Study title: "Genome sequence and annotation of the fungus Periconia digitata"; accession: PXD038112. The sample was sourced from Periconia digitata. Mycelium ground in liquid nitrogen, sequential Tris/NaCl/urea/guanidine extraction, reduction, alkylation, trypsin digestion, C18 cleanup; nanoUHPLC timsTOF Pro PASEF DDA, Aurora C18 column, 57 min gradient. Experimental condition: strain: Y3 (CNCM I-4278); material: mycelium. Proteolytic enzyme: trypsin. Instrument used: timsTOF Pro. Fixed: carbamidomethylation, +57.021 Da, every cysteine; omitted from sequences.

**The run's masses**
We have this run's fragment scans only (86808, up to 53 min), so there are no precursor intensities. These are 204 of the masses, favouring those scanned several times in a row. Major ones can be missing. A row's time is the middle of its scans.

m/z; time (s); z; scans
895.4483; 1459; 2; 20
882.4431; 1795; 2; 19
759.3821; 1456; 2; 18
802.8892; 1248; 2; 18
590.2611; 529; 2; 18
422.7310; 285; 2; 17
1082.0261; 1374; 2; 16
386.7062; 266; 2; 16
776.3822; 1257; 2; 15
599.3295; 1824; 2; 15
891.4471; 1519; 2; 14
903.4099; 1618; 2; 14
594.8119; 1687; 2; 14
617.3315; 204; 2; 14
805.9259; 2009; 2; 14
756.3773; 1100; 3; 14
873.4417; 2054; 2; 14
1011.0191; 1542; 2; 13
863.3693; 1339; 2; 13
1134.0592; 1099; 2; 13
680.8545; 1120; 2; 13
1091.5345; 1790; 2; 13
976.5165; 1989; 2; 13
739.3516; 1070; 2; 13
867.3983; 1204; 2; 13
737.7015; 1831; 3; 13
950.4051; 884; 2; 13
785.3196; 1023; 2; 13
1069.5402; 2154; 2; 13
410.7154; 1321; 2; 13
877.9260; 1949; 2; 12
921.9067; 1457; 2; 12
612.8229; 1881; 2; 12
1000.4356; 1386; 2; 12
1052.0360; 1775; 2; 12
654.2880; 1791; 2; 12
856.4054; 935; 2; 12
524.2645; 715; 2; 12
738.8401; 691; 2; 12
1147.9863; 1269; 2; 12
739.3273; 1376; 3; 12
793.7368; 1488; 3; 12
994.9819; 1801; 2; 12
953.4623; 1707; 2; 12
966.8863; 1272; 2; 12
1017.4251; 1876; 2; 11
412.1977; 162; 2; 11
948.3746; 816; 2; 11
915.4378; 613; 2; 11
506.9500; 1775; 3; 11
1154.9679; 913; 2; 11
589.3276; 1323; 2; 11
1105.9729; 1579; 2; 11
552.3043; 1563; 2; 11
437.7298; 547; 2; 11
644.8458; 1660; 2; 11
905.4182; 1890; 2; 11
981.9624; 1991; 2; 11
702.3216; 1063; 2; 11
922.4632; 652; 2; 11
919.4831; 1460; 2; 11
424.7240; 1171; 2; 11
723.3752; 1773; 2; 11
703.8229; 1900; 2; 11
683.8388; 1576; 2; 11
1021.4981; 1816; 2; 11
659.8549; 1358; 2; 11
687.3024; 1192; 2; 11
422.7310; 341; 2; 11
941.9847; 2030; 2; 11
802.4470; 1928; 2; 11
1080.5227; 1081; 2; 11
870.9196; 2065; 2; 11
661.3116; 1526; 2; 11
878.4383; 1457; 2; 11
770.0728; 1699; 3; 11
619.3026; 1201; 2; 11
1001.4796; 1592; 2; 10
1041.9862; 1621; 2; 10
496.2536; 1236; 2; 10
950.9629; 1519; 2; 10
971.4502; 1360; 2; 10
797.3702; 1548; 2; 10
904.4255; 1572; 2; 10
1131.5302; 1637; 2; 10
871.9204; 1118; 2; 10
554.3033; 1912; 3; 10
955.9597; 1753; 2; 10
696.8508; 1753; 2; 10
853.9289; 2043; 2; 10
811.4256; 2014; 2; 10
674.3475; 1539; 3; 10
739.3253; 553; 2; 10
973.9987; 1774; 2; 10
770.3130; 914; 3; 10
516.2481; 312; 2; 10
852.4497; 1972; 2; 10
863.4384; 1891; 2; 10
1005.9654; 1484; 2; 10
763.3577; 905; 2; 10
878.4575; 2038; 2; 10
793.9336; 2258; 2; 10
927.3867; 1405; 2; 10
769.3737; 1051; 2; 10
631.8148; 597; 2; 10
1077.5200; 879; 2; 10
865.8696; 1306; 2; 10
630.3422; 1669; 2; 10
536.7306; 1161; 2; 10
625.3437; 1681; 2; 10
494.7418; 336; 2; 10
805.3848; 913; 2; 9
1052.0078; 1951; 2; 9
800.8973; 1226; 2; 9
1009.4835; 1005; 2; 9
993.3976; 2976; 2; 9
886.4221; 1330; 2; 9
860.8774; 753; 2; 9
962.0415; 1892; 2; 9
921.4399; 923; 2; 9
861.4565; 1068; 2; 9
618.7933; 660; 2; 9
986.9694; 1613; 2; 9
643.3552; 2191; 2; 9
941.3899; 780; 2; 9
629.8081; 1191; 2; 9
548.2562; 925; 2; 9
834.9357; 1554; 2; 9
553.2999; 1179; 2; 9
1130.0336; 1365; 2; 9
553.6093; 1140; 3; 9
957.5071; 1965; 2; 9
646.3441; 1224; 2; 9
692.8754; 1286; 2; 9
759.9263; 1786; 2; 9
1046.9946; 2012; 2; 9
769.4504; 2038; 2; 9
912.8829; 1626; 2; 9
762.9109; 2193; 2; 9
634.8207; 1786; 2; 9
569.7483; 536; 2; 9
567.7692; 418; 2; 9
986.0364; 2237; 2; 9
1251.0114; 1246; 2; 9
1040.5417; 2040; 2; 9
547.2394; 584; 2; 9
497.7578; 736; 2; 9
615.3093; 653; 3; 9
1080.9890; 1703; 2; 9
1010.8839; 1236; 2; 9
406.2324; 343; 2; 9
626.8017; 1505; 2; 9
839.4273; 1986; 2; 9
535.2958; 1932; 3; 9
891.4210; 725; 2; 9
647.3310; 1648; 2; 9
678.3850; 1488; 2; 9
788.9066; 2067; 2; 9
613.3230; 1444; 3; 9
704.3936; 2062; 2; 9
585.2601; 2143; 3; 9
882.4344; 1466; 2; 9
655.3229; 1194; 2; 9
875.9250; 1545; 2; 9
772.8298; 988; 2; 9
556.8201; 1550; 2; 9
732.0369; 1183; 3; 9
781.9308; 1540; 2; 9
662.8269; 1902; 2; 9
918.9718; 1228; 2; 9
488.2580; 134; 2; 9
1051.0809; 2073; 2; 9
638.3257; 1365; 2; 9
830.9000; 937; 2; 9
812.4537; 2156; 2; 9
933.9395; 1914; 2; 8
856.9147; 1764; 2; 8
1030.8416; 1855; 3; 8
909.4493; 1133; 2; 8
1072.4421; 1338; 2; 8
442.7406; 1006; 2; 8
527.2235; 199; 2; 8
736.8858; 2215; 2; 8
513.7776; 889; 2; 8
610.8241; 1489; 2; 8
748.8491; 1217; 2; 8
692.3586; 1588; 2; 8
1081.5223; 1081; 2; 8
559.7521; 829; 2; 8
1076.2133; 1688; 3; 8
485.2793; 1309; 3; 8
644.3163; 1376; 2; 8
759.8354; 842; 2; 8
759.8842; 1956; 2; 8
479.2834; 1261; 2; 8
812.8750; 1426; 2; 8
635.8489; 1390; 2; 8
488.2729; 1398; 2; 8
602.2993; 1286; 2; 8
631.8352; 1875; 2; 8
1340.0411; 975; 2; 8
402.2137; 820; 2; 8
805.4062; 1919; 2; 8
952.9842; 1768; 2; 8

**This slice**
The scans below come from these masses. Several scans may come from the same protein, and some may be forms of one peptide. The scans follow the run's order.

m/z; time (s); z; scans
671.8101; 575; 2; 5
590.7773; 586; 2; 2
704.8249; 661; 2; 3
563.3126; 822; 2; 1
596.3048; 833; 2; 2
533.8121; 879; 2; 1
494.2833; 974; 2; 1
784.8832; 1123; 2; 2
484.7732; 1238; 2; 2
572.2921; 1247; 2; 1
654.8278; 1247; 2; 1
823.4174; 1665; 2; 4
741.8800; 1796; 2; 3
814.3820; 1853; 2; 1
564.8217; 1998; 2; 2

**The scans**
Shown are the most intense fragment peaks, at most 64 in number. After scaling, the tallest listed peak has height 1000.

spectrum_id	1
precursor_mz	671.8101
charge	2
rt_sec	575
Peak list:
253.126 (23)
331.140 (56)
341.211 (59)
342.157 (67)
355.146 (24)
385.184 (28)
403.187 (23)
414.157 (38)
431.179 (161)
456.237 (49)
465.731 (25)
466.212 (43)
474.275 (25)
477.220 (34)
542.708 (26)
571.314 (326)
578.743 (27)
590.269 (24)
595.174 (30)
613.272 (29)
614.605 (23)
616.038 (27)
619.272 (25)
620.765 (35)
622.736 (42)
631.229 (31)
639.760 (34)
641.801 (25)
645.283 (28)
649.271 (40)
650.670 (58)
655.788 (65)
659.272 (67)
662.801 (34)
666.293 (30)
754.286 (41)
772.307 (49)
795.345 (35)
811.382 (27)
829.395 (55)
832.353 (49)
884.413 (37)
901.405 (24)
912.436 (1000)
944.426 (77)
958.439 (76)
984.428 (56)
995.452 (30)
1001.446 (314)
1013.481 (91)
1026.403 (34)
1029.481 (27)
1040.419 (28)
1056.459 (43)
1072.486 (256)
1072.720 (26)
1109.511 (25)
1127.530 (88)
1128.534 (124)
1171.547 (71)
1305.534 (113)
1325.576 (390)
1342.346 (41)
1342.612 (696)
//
Top hit: TNNTPEDPPTTR (high)
Assignments: 912.436 is y8, 1342.612 is precursor, 571.314 is y5, 431.179 is b4, 1013.481 is y9, 1127.530 is y10, 772.307 is b7, 754.286 is b7-18, 414.157 is b4-17, 662.801 is precursor-18^2, 1109.511 is y10-18

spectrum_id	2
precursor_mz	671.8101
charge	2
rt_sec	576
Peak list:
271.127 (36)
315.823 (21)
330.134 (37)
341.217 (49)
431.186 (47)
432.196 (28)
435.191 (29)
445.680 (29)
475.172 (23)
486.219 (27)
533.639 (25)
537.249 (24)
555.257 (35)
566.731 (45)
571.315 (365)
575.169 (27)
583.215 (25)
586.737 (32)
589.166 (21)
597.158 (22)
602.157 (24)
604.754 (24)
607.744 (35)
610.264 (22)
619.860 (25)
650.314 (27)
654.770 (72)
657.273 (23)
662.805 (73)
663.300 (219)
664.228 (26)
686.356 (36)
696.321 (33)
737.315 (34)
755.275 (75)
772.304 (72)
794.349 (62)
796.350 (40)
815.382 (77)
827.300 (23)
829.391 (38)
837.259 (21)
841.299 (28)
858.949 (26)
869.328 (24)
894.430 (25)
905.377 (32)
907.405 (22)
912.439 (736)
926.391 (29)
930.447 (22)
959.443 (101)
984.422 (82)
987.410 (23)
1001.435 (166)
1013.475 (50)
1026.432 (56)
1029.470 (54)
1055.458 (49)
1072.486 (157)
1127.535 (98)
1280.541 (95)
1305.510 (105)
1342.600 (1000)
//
The same precursor as scan 1 and at about the same time. Recurring here: that scan's b4, b7, y5, y8, y9 and y10.
Top hit: TNNTPEDPPTTR (very high)
Assignments: 912.439 is y8, 571.315 is y5, 663.300 is precursor-17^2, 1127.535 is y10, 815.382 is y7, 755.275 is b7-17, 662.805 is precursor-18^2, 772.304 is b7, 1013.475 is y9, 431.186 is b4, 330.134 is b3, 686.356 is y6, 555.257 is y10-18^2, 894.430 is y8-18, 657.273 is b6

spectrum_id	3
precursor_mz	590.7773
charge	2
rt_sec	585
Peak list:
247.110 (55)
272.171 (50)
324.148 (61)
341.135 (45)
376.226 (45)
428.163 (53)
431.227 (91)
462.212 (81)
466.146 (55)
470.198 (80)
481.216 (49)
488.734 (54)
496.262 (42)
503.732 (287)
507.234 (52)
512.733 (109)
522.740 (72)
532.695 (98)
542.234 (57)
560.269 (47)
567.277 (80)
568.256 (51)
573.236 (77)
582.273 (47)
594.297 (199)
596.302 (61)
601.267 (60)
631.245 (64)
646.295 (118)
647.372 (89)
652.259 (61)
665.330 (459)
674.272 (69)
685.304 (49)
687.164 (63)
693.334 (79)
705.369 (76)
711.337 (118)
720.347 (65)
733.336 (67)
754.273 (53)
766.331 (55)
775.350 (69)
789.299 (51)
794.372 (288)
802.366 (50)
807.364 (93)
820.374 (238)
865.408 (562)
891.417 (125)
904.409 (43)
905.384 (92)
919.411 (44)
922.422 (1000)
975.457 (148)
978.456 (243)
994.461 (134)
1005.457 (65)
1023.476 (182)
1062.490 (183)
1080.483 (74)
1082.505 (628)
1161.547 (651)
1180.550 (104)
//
Top hit: VSEAEAYQQR (very high)
Assignments: 865.408 is y7, 665.330 is y5, 794.372 is y6, 594.297 is y4, 1180.550 is precursor

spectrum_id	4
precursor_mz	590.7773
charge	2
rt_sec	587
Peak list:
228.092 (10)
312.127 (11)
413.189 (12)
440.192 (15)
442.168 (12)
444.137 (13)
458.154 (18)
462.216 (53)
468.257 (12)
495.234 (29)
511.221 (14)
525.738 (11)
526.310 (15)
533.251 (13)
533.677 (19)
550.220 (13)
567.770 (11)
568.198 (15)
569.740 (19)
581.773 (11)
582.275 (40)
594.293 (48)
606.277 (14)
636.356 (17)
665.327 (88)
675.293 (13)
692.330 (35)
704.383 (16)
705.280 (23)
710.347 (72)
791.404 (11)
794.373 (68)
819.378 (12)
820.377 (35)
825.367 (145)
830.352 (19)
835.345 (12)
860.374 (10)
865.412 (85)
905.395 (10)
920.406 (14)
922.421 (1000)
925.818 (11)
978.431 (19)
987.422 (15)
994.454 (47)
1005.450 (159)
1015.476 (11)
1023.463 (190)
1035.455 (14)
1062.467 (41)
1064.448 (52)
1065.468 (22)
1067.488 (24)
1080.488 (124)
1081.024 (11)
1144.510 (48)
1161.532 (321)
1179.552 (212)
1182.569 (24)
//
Same precursor as scan 3 and at about the same time. Recurring here: that scan's y4, y5, y6 and y7.
Top hit: VSEAEAYQQR (high)
Assignments: 665.327 is y5, 865.412 is y7, 794.373 is y6, 1064.448 is y9-17, 594.293 is y4, 994.454 is y8, 582.275 is precursor-17^2, 581.773 is precursor-18^2, 860.374 is b8-18
Probably co-isolated: VGTPDQSYNAK (2+, m/z 590.29): 825.367 is y7, 922.421 is y8, 1023.463 is y9, 1080.488 is y10

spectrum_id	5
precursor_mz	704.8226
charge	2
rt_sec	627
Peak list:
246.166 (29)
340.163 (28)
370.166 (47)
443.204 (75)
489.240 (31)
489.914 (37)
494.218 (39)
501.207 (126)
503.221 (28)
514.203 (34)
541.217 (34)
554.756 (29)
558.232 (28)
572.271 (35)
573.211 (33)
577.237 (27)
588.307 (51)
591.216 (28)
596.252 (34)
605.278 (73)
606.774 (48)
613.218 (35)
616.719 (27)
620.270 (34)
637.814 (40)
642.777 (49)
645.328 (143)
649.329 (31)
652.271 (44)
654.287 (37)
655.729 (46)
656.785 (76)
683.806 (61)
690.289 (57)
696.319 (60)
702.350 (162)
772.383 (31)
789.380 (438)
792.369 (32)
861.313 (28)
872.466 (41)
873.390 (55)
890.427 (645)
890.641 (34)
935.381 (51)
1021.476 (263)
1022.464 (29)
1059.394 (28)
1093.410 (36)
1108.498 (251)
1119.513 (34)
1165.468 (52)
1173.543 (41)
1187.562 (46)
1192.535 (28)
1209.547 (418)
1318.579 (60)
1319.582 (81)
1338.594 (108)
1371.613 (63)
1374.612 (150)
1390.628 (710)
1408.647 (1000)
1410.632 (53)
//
Top hit: AQTSMTSGGNGEIR (very high)
Assignments: 1408.647 is precursor, 890.427 is y9, 789.380 is y8, 1209.547 is y12, 1021.476 is y10, 1108.498 is y11, 702.350 is y7, 645.328 is y6, 501.207 is b5-18, 1319.582 is y13-18, 605.278 is y12^2, 935.381 is b10, 588.307 is y5, 370.166 is b4-18, 620.270 is b6, 554.756 is y11^2

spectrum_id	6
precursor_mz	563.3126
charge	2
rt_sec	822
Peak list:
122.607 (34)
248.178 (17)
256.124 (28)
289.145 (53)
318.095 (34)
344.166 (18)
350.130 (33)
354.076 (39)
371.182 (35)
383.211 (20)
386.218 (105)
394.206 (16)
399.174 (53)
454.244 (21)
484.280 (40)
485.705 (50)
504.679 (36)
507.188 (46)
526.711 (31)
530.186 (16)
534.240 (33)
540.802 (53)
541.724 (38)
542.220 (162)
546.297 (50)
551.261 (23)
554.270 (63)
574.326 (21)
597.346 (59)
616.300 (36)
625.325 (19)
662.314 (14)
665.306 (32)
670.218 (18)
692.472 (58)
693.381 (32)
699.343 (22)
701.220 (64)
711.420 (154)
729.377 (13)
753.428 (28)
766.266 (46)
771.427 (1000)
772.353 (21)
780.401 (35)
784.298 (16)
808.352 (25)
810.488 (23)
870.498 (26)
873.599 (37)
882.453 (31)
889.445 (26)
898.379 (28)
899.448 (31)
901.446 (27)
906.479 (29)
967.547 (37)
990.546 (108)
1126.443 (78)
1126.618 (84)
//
Top hit: ASPVPTANVAAK (low)
Assignments: 771.427 is y8, 386.218 is y8^2, 484.280 is y10^2, 967.547 is y10, 753.428 is y8-18, 256.124 is b3, 870.498 is y9

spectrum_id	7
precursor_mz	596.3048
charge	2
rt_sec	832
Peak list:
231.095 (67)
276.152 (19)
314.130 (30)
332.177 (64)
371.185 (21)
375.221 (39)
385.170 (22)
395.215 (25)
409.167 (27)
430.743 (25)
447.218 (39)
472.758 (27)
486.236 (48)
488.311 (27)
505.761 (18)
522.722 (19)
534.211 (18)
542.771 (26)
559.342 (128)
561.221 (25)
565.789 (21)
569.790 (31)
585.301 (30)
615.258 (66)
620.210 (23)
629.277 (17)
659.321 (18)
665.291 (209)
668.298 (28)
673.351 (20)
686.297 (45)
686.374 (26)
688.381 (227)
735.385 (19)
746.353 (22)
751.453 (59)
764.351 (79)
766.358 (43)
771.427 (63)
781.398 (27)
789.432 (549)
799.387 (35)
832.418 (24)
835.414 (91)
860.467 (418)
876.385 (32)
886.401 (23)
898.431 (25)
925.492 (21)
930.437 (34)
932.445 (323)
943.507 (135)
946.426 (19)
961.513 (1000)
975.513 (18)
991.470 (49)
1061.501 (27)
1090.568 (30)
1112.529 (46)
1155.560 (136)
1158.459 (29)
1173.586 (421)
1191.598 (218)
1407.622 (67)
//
Top hit: TETATEAIVEK (very high)
Assignments: 961.513 is y9, 789.432 is y7, 860.467 is y8, 688.381 is y6, 1191.598 is precursor, 943.507 is y9-18, 559.342 is y5, 231.095 is b2, 615.258 is b6-18, 771.427 is y7-18, 686.297 is b7-18, 375.221 is y3, 799.387 is b8-18, 1090.568 is y10, 314.130 is b3-18, 472.758 is y9-17^2, 488.311 is y4, 430.743 is y8^2, 395.215 is y7^2, 898.431 is b9-18, 385.170 is b4-18, 276.152 is y2
Probably co-isolated: EEPAVSMDAGGK (2+, m/z 595.77): 447.218 is y5, 665.291 is y7, 764.351 is y8, 932.445 is y10

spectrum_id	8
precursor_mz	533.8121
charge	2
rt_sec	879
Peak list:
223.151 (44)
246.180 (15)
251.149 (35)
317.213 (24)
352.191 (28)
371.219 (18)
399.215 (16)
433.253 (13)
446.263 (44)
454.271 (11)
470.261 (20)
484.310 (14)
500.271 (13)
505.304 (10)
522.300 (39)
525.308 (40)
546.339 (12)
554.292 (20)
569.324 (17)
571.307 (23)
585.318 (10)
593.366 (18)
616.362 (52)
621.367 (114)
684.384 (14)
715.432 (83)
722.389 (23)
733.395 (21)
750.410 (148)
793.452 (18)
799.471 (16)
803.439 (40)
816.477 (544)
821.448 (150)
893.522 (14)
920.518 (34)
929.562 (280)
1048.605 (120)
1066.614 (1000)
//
Top hit: HLIGTVLADK (moderate)
Assignments: 1066.614 is precursor, 816.477 is y8, 929.562 is y9, 621.367 is b6, 446.263 is y4, 223.151 is a2, 522.300 is b5, 251.149 is b2, 920.518 is b9

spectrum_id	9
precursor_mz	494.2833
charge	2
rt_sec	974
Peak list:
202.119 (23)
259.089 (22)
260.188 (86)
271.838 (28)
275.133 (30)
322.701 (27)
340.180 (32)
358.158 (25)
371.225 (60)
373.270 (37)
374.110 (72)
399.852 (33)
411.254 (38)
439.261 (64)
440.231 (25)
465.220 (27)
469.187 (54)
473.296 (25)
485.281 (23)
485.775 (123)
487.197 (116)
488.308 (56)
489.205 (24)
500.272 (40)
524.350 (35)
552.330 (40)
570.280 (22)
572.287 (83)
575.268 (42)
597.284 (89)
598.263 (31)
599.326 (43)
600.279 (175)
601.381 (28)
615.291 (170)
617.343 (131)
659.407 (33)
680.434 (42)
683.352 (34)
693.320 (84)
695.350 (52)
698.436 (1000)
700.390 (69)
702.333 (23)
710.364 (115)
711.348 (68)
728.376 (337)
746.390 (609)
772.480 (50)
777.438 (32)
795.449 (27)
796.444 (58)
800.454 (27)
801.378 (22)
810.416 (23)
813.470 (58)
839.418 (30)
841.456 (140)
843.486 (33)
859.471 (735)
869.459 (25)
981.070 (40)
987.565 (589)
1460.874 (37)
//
Top hit: KLEEDLLK (very high)
Assignments: 859.471 is y7, 746.390 is y6, 987.565 is precursor, 728.376 is b6, 615.291 is b5, 841.456 is b7, 617.343 is y5, 485.775 is precursor-17^2, 487.197 is internal-LEED, 710.364 is b6-18, 597.284 is b5-18, 711.348 is b6-17, 371.225 is b3, 813.470 is a7, 488.308 is y4, 599.326 is y5-18, 500.272 is b4, 598.263 is b5-17, 358.158 is internal-EDL, 485.281 is precursor-18^2, 259.089 is internal-EE

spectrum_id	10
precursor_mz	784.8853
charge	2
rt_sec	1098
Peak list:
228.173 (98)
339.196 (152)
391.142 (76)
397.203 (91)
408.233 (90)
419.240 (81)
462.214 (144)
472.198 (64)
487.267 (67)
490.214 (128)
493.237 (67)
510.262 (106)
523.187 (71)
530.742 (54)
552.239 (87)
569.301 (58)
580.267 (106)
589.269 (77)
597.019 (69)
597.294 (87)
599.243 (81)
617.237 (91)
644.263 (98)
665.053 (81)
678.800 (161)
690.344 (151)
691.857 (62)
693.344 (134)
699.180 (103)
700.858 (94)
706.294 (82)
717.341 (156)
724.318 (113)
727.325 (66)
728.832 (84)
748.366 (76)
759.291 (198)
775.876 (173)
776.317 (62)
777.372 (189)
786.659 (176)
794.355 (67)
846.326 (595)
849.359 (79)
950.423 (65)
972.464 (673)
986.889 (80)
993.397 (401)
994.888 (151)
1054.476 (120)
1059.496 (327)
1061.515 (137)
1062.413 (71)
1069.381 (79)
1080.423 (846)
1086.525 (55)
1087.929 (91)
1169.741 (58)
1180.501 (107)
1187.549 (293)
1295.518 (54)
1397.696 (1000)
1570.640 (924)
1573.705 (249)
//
Top hit: GNPLQSPSADSPVSGR (high)
Assignments: 1397.696 is y14, 972.464 is y10, 1059.496 is y11, 1187.549 is y12, 775.876 is precursor-18^2, 717.341 is y7, 690.344 is y14-18^2, 1054.476 is b11, 510.262 is b5, 580.267 is b6-17, 597.294 is b6, 493.237 is b5-17, 950.423 is b10-17, 569.301 is a6

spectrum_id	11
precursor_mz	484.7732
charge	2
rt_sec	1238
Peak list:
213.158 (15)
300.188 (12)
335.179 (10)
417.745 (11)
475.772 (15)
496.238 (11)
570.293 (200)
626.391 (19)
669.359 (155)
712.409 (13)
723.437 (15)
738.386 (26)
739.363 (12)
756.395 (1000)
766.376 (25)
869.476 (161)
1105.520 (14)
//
Top hit: no reliable match

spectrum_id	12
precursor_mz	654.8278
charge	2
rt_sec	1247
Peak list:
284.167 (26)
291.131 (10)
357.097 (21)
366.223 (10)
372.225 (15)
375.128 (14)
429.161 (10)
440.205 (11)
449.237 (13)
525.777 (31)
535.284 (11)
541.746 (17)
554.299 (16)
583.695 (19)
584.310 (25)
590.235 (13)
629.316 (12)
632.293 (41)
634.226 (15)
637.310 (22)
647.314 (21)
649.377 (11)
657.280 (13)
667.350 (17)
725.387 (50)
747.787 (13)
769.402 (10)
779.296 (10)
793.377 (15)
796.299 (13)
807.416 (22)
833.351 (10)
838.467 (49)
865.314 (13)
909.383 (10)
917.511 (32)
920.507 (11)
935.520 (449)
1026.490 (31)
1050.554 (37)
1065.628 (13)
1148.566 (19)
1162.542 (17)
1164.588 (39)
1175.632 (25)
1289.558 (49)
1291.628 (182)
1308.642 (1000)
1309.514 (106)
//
Top hit: GSNDPLNDIVHK (very high)
Assignments: 1308.642 is precursor, 935.520 is y8, 725.387 is y6, 838.467 is y7, 1164.588 is y10, 1050.554 is y9, 917.511 is y8-18, 525.777 is y9^2, 284.167 is y2, 357.097 is b4-17, 1162.542 is b11, 796.299 is b8-17, 909.383 is b9-17

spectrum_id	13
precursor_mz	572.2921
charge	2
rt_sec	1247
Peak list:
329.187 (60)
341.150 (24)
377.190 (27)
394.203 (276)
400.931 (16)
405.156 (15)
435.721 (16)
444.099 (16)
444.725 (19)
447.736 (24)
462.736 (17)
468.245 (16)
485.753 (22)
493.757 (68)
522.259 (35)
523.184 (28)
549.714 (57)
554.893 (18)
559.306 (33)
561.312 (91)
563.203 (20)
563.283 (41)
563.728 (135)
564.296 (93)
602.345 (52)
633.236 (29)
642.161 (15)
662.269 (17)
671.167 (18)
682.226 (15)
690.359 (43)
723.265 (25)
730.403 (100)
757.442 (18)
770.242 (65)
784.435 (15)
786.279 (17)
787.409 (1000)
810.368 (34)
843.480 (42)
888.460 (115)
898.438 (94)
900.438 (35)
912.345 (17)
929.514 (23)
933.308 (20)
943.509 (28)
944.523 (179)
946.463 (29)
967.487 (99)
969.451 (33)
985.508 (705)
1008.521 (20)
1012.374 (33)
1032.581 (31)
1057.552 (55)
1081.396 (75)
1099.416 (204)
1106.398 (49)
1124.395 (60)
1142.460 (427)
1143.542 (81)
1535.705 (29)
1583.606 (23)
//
Top hit: SAPTPEALAMR (high)
Assignments: 787.409 is y7, 985.508 is y9, 394.203 is y7^2, 888.460 is y8, 967.487 is y9-18, 561.312 is y5, 690.359 is y6, 563.283 is precursor-18^2, 969.451 is b10, 377.190 is y3, 444.725 is y8^2, 435.721 is y8-18^2

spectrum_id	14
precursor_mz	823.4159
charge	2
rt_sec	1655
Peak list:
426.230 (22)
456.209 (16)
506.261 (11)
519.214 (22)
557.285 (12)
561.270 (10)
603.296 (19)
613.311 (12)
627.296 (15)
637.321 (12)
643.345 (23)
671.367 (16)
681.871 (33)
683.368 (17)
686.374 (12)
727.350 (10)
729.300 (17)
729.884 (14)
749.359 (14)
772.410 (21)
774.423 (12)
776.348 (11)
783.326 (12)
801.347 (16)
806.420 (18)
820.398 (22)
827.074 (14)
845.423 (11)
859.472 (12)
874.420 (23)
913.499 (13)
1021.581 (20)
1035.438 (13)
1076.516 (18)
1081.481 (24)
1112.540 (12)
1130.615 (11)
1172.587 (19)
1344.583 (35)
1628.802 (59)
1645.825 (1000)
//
Top hit: SSWLESALSKPESPK (low)
Assignments: 874.420 is b8, 643.345 is y12^2, 772.410 is y7, 557.285 is y5

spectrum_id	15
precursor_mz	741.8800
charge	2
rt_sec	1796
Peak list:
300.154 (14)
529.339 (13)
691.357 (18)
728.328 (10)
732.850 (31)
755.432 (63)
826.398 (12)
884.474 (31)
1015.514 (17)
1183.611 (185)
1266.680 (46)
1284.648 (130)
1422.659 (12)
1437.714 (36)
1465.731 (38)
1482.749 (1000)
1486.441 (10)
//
Top hit: TPTPAMEPEQLLR (very high)
Assignments: 1482.749 is precursor, 1183.611 is y10, 1284.648 is y11, 755.432 is y6, 884.474 is y7, 691.357 is y12^2, 1015.514 is y8, 300.154 is b3, 529.339 is y4, 728.328 is b7

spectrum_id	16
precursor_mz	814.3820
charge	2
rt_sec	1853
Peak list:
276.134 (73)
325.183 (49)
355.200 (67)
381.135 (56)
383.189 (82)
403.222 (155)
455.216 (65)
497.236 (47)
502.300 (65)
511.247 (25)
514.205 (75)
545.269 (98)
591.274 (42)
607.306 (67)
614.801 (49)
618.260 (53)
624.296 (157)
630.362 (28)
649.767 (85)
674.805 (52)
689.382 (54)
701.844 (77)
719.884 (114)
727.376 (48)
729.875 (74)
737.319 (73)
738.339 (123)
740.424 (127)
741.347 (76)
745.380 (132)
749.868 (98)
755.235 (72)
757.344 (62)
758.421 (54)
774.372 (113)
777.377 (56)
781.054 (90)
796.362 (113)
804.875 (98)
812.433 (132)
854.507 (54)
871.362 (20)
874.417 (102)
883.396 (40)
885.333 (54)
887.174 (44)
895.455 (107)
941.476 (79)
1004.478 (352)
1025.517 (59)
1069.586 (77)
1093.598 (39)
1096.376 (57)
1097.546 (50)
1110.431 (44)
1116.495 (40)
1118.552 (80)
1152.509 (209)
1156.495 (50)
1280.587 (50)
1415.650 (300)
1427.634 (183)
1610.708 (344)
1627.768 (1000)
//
Top hit: LSFQDYEDQVVER (very high)
Assignments: 1152.509 is y9, 1427.634 is y11, 403.222 is y3, 745.380 is y6, 874.417 is y7, 737.319 is b6-17, 502.300 is y4, 1280.587 is y10, 727.376 is y6-18, 591.274 is b5, 883.396 is b7, 630.362 is y5

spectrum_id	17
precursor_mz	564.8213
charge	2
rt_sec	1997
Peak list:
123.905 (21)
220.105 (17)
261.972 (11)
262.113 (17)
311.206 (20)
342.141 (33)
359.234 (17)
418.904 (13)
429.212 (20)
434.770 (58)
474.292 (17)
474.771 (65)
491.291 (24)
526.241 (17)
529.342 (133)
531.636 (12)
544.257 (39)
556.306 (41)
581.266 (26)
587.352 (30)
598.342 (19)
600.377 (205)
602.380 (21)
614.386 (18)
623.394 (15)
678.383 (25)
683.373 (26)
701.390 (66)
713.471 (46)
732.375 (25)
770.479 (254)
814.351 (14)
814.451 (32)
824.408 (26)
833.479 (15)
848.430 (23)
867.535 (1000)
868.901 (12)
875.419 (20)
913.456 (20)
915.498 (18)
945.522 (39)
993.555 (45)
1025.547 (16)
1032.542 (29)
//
Top hit: FNPGLAGLLAR (very high)
Assignments: 867.535 is y9, 770.479 is y8, 600.377 is y6, 529.342 is y5, 713.471 is y7, 556.306 is precursor-17^2, 342.141 is b3-17, 491.291 is y10^2, 262.113 is b2, 359.234 is y3

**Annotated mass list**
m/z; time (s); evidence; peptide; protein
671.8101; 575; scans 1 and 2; TNNTPEDPPTTR; DUF4045 domain-containing protein (A0A9W4XLJ8)
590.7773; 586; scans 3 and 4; VSEAEAYQQR; Uncharacterized protein (A0A9W4XRP9)
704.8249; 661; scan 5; AQTSMTSGGNGEIR; Uncharacterized protein (A0A9W4XRP9)
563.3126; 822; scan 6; ASPVPTANVAAK (only a guess); Uncharacterized protein (A0A9W4XRP9), if the peptide is right
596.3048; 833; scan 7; TETATEAIVEK; DUF4045 domain-containing protein (A0A9W4XLJ8)
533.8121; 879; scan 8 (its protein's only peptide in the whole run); HLIGTVLADK (uncertain); TRM5, if the peptide is right (rests on one peptide)
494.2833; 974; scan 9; KLEEDLLK; DUF4045 domain-containing protein (A0A9W4XLJ8)
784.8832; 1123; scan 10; GNPLQSPSADSPVSGR; DUF4045 domain-containing protein (A0A9W4XLJ8)
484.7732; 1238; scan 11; unlabelled; -
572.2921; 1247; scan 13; SAPTPEALAMR; DUF4045 domain-containing protein (A0A9W4XLJ8)
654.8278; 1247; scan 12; GSNDPLNDIVHK; Uncharacterized protein (A0A9W4XRP9)
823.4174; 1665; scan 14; SSWLESALSKPESPK (uncertain); DUF4045 domain-containing protein (A0A9W4XLJ8), if the peptide is right
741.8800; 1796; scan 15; TPTPAMEPEQLLR; DUF4045 domain-containing protein (A0A9W4XLJ8)
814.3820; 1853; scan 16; LSFQDYEDQVVER; Uncharacterized protein (A0A9W4XRP9)
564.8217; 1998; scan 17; FNPGLAGLLAR; DUF4045 domain-containing protein (A0A9W4XLJ8)

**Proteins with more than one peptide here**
- Scans 1, 2, 7, 9, 10, 13, 15 and 17: 7 peptides of DUF4045 domain-containing protein (PDIGIT_LOCUS9538, A0A9W4XLJ8). These scans cover residues 29-36, 76-88, 484-499, 712-722, 789-799, 862-872 and 898-909 of its 1567 residues. Scan 14 may belong here too.
- Scans 3, 4, 5, 12 and 16: 4 peptides of Uncharacterized protein (PDIGIT_LOCUS14341, A0A9W4XRP9). These scans cover residues 503-515, 627-636, 639-650 and 678-691 of its 801 residues. Scan 6 may belong here too.